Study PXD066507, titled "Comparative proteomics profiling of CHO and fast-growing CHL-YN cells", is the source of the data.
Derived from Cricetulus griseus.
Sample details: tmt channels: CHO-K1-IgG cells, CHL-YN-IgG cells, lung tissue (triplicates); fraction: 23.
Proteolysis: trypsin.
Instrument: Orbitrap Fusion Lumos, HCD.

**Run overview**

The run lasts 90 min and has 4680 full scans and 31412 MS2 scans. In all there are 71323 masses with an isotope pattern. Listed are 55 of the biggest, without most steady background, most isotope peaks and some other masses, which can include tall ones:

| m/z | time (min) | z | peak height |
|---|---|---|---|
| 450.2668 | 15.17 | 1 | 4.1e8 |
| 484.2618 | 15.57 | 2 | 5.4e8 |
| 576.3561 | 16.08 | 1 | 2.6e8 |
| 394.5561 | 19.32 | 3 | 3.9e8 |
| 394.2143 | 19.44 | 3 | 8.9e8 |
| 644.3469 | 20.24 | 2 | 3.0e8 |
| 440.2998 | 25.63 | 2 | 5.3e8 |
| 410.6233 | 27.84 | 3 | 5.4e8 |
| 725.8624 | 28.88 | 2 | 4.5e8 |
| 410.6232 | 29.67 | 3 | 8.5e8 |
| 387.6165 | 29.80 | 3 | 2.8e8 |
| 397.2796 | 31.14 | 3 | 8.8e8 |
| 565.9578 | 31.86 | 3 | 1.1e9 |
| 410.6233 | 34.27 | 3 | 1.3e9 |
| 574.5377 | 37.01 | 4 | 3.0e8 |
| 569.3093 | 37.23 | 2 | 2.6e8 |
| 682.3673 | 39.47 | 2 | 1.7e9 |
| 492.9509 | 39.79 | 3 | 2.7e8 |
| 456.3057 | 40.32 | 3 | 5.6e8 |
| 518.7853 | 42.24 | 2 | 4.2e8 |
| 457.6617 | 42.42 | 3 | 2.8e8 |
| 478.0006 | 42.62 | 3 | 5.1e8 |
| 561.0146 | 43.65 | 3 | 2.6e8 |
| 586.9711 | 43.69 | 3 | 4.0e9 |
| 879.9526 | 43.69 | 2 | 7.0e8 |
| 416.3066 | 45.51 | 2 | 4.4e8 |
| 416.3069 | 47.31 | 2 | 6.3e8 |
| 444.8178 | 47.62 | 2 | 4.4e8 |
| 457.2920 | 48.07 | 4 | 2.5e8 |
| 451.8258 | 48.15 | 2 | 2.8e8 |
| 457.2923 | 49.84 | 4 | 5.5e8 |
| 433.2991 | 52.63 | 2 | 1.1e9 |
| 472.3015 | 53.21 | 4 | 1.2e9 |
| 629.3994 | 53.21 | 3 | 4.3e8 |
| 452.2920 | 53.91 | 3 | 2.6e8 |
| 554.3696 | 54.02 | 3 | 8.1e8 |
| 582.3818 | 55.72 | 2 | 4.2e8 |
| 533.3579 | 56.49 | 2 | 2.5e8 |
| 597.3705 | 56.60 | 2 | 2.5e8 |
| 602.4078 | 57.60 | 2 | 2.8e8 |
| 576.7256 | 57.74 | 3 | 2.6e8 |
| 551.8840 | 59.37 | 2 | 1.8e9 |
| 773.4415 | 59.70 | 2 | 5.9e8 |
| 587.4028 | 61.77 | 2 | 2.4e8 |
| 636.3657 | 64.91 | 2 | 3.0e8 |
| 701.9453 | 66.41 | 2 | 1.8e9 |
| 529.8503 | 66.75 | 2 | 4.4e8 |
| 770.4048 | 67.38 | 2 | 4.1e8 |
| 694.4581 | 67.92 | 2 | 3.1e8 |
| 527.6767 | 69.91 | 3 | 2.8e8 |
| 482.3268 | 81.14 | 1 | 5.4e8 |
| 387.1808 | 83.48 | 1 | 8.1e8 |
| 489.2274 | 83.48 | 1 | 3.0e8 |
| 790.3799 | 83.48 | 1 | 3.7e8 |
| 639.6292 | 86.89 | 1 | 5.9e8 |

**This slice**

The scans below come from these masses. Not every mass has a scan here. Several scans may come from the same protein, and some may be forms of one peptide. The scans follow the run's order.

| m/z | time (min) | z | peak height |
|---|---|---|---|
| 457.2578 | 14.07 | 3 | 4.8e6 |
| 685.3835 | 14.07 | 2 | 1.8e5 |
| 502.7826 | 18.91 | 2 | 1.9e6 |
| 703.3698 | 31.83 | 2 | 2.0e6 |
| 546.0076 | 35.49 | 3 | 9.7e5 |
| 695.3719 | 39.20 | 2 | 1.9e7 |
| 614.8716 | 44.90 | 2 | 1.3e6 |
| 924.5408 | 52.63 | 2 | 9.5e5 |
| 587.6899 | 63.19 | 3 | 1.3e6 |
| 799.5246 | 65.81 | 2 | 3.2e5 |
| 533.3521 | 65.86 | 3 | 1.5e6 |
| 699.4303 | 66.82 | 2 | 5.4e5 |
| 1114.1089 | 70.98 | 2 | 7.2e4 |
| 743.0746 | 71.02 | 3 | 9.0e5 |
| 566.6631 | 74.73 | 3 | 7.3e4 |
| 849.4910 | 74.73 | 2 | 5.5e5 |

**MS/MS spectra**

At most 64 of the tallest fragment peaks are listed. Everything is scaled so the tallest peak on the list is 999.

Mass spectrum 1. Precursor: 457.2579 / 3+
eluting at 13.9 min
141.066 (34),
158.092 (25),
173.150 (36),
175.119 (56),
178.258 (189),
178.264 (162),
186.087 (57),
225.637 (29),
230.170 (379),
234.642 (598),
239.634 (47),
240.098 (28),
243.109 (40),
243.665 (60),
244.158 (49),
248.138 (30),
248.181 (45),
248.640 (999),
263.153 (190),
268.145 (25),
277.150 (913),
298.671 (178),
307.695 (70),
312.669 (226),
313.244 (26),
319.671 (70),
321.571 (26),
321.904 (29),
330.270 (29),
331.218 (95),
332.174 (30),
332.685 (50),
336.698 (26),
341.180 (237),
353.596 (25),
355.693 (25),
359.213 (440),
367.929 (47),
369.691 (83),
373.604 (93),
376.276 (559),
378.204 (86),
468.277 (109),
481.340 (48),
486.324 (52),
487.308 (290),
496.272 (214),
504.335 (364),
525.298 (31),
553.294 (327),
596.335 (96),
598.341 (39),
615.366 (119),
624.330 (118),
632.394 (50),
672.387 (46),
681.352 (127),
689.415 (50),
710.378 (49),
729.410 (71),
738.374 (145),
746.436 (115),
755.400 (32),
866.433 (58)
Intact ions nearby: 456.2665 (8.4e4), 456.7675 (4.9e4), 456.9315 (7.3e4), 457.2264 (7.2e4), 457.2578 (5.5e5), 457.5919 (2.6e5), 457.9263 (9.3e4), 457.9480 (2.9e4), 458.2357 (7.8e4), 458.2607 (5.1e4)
Peak labels: internal-GQ-CO = 158.092; internal-GQ = 186.087; tag ion = 230.170; b2-H2O^2+ = 239.634; internal-GGQ = 243.109; y2-NH3^2+ = 244.158; b2^2+ = 248.640; b3-H2O^2+ = 268.145; b3^2+ = 277.150; b4^2+ = 312.669; a1 = 331.218; b5-H2O^2+ = 332.174; y4-NH3^2+ = 336.698; b5^2+ = 341.180; b1 = 359.213; b6^2+ = 369.691; y1 = 376.276; a2 = 468.277; y2-H2O = 486.324; y2-NH3 = 487.308; b2 = 496.272; y2 = 504.335; a3 = 525.298; b3 = 553.294; a4 = 596.335; y3-NH3 = 615.366; b4 = 624.330; y3 = 632.394; y4-NH3 = 672.387; b5 = 681.352; y4 = 689.415; a6 = 710.378; y5-NH3 = 729.410; b6 = 738.374; y5 = 746.436; b7 = 866.433
Possible peptides:
* [TMT6plex]-EHGAGGQQK[TMT6plex] (near certain)

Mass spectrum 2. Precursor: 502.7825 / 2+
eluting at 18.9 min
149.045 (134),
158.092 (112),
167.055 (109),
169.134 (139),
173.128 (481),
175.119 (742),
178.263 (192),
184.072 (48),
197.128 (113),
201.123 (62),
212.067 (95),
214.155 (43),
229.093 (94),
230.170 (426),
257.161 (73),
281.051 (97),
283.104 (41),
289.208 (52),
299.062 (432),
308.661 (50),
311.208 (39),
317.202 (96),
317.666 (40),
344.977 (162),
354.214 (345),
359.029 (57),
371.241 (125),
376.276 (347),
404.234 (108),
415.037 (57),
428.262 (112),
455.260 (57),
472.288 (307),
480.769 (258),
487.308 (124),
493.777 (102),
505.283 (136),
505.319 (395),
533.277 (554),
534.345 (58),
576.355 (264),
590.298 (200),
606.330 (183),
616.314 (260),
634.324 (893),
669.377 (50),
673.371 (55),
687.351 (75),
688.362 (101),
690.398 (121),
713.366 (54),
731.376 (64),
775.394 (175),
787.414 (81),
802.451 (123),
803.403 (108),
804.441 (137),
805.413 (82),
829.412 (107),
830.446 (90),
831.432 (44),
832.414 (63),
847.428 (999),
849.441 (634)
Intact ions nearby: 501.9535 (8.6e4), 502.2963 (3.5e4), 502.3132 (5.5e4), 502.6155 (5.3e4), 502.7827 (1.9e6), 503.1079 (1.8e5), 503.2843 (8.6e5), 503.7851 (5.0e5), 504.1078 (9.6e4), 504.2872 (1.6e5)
Peak labels: y1-NH3 = 158.092; y1 = 175.119; tag ion = 230.170; y2-NH3 = 257.161; a1 = 289.208; b1 = 317.202; y3-NH3 = 354.214; y3 = 371.241; b2 = 404.234; y4-NH3 = 455.260; y4 = 472.288; prec-H2O^2+ = 493.777; a3 = 505.283; b3 = 533.277; a4 = 606.330; b4-H2O = 616.314; b4 = 634.324; y6 = 688.362; b5-H2O = 713.366; b5 = 731.376; a6 = 802.451; b6 = 830.446
Possible peptides:
* [TMT6plex]-SSETPVR (near certain)

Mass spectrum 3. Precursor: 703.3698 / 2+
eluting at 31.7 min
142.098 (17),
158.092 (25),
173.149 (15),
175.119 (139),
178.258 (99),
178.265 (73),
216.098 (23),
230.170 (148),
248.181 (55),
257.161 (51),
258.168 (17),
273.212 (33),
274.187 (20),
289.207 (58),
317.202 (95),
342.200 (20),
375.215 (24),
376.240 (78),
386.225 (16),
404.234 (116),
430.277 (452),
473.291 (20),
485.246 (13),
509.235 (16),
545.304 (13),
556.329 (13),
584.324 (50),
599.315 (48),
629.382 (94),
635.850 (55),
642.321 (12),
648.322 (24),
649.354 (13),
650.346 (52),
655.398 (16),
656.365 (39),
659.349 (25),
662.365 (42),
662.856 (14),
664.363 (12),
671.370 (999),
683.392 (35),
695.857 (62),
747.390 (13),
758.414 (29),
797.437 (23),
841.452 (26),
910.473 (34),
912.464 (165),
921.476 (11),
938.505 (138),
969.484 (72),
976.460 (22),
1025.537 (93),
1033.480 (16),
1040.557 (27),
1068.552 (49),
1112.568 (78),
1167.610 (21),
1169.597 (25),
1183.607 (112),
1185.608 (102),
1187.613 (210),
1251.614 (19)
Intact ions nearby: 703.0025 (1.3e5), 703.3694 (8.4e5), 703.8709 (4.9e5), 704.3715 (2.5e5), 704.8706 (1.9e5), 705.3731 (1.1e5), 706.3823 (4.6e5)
Peak labels: y1-NH3 = 158.092; y1 = 175.119; tag ion = 230.170; y2-NH3 = 257.161; y2 = 274.187; a1 = 289.207; b1 = 317.202; a2 = 376.240; b2-H2O = 386.225; b2 = 404.234; y4 = 430.277; a3 = 473.291; y5 = 545.304; b4-CH4SO = 584.324; y6-NH3 = 642.321; b4 = 648.322; y6 = 659.349; prec-CH4SO^2+ = 671.370; b5-CH4SO = 683.392; b5 = 747.390; y7 = 758.414; b6-CH4SO = 797.437; y8-CH4SO = 841.452; b7-CH4SO = 912.464; y9-CH4SO = 938.505; b8-CH4SO = 969.484; b7 = 976.460; y10-CH4SO = 1025.537; b8 = 1033.480; b9-CH4SO = 1068.552
Possible peptides:
* [TMT6plex]-SSPM[Oxidation]VNDGVVR (near certain)

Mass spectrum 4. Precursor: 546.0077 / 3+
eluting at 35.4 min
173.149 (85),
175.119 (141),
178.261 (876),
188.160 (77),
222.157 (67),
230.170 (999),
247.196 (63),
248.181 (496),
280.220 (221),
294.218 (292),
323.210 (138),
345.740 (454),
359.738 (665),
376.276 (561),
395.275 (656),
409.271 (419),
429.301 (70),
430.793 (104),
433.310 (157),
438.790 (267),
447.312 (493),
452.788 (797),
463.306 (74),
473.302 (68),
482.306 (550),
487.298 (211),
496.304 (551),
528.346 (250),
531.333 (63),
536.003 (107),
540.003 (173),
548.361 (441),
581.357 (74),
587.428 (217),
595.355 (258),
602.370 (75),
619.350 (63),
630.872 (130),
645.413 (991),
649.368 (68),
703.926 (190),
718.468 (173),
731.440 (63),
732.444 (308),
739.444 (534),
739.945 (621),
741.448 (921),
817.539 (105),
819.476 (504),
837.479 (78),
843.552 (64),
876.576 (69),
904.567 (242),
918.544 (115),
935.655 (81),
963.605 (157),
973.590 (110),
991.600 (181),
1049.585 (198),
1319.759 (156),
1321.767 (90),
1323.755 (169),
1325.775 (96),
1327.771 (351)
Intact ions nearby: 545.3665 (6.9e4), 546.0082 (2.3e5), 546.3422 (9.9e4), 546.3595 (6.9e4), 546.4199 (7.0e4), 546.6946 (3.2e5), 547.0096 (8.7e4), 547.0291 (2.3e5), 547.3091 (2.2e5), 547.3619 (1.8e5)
Peak labels: tag ion = 230.170; b1^2+ = 294.218; y4^2+ = 323.210; b2^2+ = 359.738; y1 = 376.276; b3^2+ = 409.271; y2-H2O = 429.301; y2 = 447.312; b4^2+ = 452.788; b5-H2O^2+ = 487.298; b5^2+ = 496.304; y3-NH3 = 531.333; prec-H2O^3+ = 540.003; y3 = 548.361; b1 = 587.428; b7^2+ = 595.355; b8^2+ = 630.872; y4 = 645.413; b2 = 718.468; y5 = 732.444; b3 = 817.539; y6 = 819.476; a4 = 876.576; b4 = 904.567; y7 = 918.544; a5 = 963.605; b5-H2O = 973.590; b5 = 991.600; y8 = 1049.585
Possible peptides:
* [TMT6plex]-K[TMT6plex]MVSSPTAK[TMT6plex] (near certain)

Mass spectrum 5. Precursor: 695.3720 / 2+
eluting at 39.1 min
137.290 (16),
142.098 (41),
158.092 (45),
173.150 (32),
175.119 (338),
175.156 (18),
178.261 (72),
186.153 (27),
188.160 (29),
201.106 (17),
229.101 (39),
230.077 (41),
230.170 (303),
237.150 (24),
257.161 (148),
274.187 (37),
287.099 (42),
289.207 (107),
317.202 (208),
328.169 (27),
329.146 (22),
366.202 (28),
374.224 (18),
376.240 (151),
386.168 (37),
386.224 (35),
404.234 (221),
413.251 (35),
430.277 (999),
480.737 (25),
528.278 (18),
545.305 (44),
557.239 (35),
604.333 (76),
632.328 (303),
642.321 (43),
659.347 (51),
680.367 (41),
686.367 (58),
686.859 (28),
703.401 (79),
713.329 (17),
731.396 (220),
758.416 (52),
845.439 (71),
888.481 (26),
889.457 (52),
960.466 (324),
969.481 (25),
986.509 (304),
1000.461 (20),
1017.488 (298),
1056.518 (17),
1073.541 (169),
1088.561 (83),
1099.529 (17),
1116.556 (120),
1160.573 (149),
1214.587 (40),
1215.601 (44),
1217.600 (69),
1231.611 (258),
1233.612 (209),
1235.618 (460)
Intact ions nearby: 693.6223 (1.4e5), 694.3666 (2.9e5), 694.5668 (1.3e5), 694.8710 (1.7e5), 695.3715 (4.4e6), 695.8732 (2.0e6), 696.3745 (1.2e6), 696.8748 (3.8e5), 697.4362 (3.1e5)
Relative to scan 3, the neutral mass is about 16.00 Da lighter. Shared peaks include that scan's b1, b2, y1, y2, y4, y5, y6 and y7. Shifted by that mass: scan 3's b4 to 632.328, b5 to 731.396, b7 to 960.466, b8 to 1017.488.
Peak labels: y1-NH3 = 158.092; y1 = 175.119; internal-PM-CO = 201.106; internal-PM = 229.101; internal-ND = 230.077; tag ion = 230.170; y2-NH3 = 257.161; y2 = 274.187; internal-NDG = 287.099; a1 = 289.207; b1 = 317.202; internal-PMV = 328.169; internal-VND = 329.146; a2 = 376.240; internal-VNDG = 386.168; b2-H2O = 386.224; b2 = 404.234; y4-NH3 = 413.251; y4 = 430.277; y5-NH3 = 528.278; y5 = 545.305; internal-PMVND = 557.239; a4 = 604.333; b4 = 632.328; y6-NH3 = 642.321; y6 = 659.347; prec-H2O^2+ = 686.367; prec-NH3^2+ = 686.859; a5 = 703.401; b5 = 731.396; y7 = 758.416; b6 = 845.439; y8 = 889.457; b7 = 960.466; y9-NH3 = 969.481; y9 = 986.509; b8-NH3 = 1000.461; b8 = 1017.488; y10-NH3 = 1056.518; y10 = 1073.541; a9 = 1088.561; b9-NH3 = 1099.529; b9 = 1116.556
Possible peptides:
* [TMT6plex]-SSPMVNDGVVR (near certain)

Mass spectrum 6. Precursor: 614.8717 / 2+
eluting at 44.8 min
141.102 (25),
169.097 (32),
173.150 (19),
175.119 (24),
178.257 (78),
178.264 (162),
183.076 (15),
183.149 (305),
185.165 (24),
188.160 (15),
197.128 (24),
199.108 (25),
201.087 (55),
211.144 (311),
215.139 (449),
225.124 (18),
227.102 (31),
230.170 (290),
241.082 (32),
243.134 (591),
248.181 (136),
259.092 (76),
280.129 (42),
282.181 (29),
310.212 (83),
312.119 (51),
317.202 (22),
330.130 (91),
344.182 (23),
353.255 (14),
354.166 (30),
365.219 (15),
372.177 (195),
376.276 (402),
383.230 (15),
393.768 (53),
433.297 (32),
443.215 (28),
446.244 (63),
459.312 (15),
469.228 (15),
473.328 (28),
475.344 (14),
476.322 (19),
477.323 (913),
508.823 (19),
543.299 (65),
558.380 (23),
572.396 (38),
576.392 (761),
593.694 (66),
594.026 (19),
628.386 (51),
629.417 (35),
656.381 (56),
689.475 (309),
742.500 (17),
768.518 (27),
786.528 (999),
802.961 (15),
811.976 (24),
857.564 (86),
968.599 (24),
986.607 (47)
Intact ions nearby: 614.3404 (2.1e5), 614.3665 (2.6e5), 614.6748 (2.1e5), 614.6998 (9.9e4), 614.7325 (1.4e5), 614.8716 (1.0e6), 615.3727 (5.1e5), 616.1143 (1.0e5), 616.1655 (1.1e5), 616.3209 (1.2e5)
Peak labels: internal-AP-CO = 141.102; internal-AP = 169.097; internal-EA-H2O = 183.076; internal-PL-CO = 183.149; internal-EA = 201.087; internal-PL = 211.144; a2 = 215.139; b2-H2O = 225.124; tag ion = 230.170; internal-EE-H2O = 241.082; b2 = 243.134; internal-EE = 259.092; internal-APL = 282.181; internal-PLV = 310.212; internal-EEA-H2O = 312.119; internal-EEA = 330.130; a3 = 344.182; b3-H2O = 354.166; b3 = 372.177; y1 = 376.276; y5^2+ = 393.768; b4 = 443.215; y2-H2O = 459.312; y2 = 477.323; y3-H2O = 558.380; y3 = 576.392; y4 = 689.475; y5-H2O = 768.518; y5 = 786.528; y6 = 857.564; y7-H2O = 968.599; y7 = 986.607
Possible peptides:
* LEEAPLVTK[TMT6plex] (near certain)

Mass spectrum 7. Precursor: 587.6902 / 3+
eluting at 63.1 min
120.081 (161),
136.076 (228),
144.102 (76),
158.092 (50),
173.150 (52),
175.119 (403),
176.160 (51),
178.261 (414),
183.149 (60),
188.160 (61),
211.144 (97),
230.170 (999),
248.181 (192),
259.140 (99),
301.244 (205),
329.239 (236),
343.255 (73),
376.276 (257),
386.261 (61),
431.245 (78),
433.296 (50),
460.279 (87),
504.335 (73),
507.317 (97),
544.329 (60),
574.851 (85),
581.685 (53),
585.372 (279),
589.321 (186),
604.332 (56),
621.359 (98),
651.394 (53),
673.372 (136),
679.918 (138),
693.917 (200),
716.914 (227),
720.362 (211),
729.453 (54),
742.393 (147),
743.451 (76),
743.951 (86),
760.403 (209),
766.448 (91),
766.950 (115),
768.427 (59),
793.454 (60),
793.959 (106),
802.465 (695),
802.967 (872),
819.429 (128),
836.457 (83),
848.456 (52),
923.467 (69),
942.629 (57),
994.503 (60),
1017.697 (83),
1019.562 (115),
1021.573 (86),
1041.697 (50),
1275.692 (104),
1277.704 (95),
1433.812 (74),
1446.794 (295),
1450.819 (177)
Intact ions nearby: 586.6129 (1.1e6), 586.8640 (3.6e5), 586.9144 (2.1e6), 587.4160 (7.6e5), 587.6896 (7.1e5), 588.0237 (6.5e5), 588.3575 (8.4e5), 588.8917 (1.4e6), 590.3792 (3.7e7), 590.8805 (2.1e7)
Peak labels: y1-NH3 = 158.092; y1 = 175.119; tag ion = 230.170; y2-NH3 = 259.140; a1 = 301.244; b1 = 329.239; b2 = 460.279; prec-H2O^3+ = 581.685; y5 = 585.372; b3 = 589.321; y9^2+ = 651.394; b8^2+ = 693.917; y10^2+ = 716.914; b4 = 720.362; b9^2+ = 743.451; b9^2+ 13C = 743.951; b5 = 819.429; y6 = 942.629; y7 = 1041.697
Possible peptides:
* [TMT6plex]-VMEMVK[TMT6plex]PLVTR (near certain)

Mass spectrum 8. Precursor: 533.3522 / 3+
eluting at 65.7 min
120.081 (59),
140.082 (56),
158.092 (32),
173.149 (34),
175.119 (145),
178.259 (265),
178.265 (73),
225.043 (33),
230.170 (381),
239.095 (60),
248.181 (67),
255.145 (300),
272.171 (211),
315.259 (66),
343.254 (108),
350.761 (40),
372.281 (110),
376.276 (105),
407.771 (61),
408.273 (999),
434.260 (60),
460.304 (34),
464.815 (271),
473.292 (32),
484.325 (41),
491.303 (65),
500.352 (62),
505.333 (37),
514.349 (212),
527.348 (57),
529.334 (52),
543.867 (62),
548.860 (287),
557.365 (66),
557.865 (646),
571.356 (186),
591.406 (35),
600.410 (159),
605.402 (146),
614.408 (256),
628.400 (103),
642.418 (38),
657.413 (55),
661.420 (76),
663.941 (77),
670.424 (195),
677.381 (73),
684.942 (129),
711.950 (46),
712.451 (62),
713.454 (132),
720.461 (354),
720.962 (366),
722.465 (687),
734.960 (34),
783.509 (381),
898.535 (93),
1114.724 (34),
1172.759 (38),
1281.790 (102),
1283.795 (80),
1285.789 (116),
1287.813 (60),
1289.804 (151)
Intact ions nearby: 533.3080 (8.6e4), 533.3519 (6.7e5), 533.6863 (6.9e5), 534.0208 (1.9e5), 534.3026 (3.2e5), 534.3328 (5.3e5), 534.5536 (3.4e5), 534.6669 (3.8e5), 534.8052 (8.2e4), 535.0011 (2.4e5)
Peak labels: y1-NH3 = 158.092; y1 = 175.119; tag ion = 230.170; y2-NH3 = 255.145; y2 = 272.171; a1 = 315.259; b1 = 343.254; b2^2+ = 350.761; b3^2+ = 408.273; b4^2+ = 464.815; internal-K[TMT6plex]D = 473.292; y4 = 484.325; b5^2+ = 514.349; prec-H2O^3+ = 527.348; b6-H2O^2+ = 548.860; b6^2+ = 557.865; y5 = 571.356; b7-H2O^2+ = 605.402; b7^2+ = 614.408; y9^2+ = 628.400; b8^2+ = 663.941; y6 = 670.424; y7 = 783.509; y8 = 898.535; b6 = 1114.724
Possible peptides:
* [TMT6plex]-LK[TMT6plex]DIVSLVPR (near certain)

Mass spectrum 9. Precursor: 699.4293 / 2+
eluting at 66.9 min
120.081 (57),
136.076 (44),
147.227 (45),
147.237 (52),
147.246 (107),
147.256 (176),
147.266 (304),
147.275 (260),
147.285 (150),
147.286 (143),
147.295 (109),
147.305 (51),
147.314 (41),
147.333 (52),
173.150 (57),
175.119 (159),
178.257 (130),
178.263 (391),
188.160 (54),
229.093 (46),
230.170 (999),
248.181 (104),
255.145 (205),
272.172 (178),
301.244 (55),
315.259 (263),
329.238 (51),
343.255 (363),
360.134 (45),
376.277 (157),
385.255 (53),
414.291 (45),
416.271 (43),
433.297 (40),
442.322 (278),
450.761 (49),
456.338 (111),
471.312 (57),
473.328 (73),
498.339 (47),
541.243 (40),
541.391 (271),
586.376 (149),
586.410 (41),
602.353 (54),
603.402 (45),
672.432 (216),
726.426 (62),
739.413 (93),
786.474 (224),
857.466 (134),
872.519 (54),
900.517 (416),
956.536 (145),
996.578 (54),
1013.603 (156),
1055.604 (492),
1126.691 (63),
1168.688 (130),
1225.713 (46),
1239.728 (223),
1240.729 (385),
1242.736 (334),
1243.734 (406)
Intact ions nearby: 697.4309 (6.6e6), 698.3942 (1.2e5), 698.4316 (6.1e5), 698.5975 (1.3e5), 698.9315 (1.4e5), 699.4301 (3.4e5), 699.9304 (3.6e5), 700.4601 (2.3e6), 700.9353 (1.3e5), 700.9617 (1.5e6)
Peak labels: y1 = 175.119; tag ion = 230.170; y2-NH3 = 255.145; y2 = 272.172; a1 = 315.259; b1 = 343.255; internal-MNN = 360.134; y3 = 385.255; b2 = 442.322; y4 = 498.339; b3 = 541.391; b4 = 672.432; y6 = 726.426; b5 = 786.474; y7 = 857.466; a6 = 872.519; b6 = 900.517; y8 = 956.536; b7-NH3 = 996.578; b7 = 1013.603; y9 = 1055.604; b8 = 1126.691
Possible peptides:
* [TMT6plex]-IVVMNNLLPR (near certain)

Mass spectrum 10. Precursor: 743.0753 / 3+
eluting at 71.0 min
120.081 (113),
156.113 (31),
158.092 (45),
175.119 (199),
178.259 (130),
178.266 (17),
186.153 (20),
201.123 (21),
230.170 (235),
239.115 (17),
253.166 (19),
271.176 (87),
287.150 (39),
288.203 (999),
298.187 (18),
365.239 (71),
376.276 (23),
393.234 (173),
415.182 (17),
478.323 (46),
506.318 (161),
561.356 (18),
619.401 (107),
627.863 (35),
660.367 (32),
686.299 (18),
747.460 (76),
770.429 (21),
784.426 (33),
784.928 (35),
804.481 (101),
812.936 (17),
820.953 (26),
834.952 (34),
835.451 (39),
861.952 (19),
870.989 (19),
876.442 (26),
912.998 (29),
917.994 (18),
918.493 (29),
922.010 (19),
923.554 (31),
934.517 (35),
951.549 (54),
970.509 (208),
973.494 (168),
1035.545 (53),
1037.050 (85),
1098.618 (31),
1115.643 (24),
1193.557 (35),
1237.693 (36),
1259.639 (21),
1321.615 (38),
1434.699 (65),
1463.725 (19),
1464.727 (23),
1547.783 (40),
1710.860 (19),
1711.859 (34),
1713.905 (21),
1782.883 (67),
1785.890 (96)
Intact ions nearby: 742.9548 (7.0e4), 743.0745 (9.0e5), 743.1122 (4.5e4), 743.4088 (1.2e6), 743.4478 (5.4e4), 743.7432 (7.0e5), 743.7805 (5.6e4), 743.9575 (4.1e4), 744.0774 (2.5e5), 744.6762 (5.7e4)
Peak labels: imm(F) = 120.081; y1-NH3 = 158.092; y1 = 175.119; internal-TV = 201.123; tag ion = 230.170; y2-NH3 = 271.176; y2 = 288.203; a1 = 365.239; b1 = 393.234; internal-PSET = 415.182; a2 = 478.323; b2 = 506.318; b3 = 619.401; b8^2+ = 627.863; y6 = 660.367; b4 = 747.460; b11^2+ = 784.426; b11^2+ 13C = 784.928; b5 = 804.481; b12^2+ = 834.952; b12^2+ 13C = 835.451; y8 = 876.442; b14^2+ = 912.998; y16^2+ = 917.994; y16^2+ 13C = 918.493; a6 = 923.554; b6-NH3 = 934.517; b6 = 951.549; b15^2+ = 970.509; y9 = 973.494; b7 = 1098.618; b8-NH3 = 1237.693; y11-NH3 = 1259.639; y13-NH3 = 1463.725; y13-NH3 13C = 1464.727
Possible peptides:
* [TMT6plex]-YILQGFFRPSETVGDLR (near certain)

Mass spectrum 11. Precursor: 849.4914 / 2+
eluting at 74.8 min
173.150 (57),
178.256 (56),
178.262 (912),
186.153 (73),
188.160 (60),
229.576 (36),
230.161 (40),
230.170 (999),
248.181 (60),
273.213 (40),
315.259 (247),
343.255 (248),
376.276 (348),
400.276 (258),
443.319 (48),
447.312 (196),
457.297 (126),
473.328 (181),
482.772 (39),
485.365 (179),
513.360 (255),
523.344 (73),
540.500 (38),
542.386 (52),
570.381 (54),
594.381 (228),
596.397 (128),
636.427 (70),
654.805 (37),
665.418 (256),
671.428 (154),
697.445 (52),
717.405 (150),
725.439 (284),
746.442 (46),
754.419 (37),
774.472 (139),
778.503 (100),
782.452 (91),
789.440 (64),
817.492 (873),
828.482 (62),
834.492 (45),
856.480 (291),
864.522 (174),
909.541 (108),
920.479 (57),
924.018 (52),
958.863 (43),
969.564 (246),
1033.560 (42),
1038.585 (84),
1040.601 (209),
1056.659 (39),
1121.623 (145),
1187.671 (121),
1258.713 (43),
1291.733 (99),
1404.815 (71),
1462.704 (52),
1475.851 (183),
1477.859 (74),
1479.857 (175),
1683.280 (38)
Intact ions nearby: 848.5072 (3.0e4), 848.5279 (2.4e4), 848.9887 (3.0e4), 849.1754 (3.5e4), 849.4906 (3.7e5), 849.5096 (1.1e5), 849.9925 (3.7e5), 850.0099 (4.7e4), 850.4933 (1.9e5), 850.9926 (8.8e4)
Peak labels: tag ion = 230.170; a1 = 315.259; b1 = 343.255; y1 = 376.276; b2 = 400.276; y2 = 447.312; a3 = 485.365; b3 = 513.360; y3 = 594.381; b4-CH4SO = 596.397; y4 = 665.418; b5-CH4SO = 725.439; y5 = 778.503; b5 = 789.440; prec-CH4SO^2+ = 817.492; b6-CH4SO = 856.480; y6 = 909.541; b6 = 920.479; b7-CH4SO = 969.564; b7 = 1033.560; y7 = 1038.585; b8-CH4SO = 1040.601; y8-CH4SO = 1121.623; b9-CH4SO = 1187.671; b10-CH4SO = 1258.713; y10-CH4SO = 1291.733
Possible peptides:
* [TMT6plex]-LGLM[Oxidation]EMIAFAK[TMT6plex] (near certain)
Likely co-fragmented peptide: [TMT6plex]-LNITYPMLFK[TMT6plex], charge 2, m/z 849.51; its peaks: b2 = 457.297; y2 = 523.344; b3 = 570.381; y3 = 636.427; b4 = 671.428; b5 = 834.492; y5 = 864.522

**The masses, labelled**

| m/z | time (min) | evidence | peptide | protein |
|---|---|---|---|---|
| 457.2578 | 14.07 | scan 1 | [TMT6plex]-EHGAGGQQK[TMT6plex] | Hdhd5 |
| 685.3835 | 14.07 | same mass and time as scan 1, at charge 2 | [TMT6plex]-EHGAGGQQK[TMT6plex] | Hdhd5 |
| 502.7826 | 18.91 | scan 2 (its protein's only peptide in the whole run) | [TMT6plex]-SSETPVR | F13a1 (rests on one peptide) |
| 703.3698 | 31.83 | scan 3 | [TMT6plex]-SSPM[Oxidation]VNDGVVR | G-rich sequence factor 1 (G3I4B6) |
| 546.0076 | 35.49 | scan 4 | [TMT6plex]-K[TMT6plex]MVSSPTAK[TMT6plex] | G-rich sequence factor 1 (G3I4B6) |
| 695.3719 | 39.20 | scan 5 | [TMT6plex]-SSPMVNDGVVR | G-rich sequence factor 1 (G3I4B6) |
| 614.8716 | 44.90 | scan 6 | LEEAPLVTK[TMT6plex] | Tether containing UBX domain for GLUT4-like isoform 1 (A0A061I0J4) |
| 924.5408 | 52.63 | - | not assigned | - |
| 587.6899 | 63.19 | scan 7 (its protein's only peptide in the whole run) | [TMT6plex]-VMEMVK[TMT6plex]PLVTR | Apolipoprotein C-IV (G3HPD0) (rests on one peptide) |
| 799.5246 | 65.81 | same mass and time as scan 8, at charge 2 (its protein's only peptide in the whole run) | [TMT6plex]-LK[TMT6plex]DIVSLVPR | Acsl3 (rests on one peptide) |
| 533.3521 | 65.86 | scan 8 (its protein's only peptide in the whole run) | [TMT6plex]-LK[TMT6plex]DIVSLVPR | Acsl3 (rests on one peptide) |
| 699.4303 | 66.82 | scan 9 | [TMT6plex]-IVVMNNLLPR | 26S proteasome non-ATPase regulatory subunit 4 (A0A2Z6LPQ5) |
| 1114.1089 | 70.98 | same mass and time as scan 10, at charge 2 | [TMT6plex]-YILQGFFRPSETVGDLR | Tether containing UBX domain for GLUT4-like isoform 1 (A0A061I0J4) |
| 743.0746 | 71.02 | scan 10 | [TMT6plex]-YILQGFFRPSETVGDLR | Tether containing UBX domain for GLUT4-like isoform 1 (A0A061I0J4) |
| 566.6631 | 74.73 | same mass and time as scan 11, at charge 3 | [TMT6plex]-LGLM[Oxidation]EMIAFAK[TMT6plex] | Glycerol-3-phosphate dehydrogenase [NAD(+)] (G3HX67) |
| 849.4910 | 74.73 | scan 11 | [TMT6plex]-LGLM[Oxidation]EMIAFAK[TMT6plex] | Glycerol-3-phosphate dehydrogenase [NAD(+)] (G3HX67) |

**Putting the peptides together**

- Scans 3, 4 and 5: 2 peptides of G-rich sequence factor 1 (I79_018295, G3I4B6). These scans cover residues 289-299 and 386-394 of its 621 residues.
- Scans 6 and 10: 2 peptides of Tether containing UBX domain for GLUT4-like isoform 1 (H671_7g18355, A0A061I0J4). These scans cover residues 379-387 and 414-430 of its 597 residues.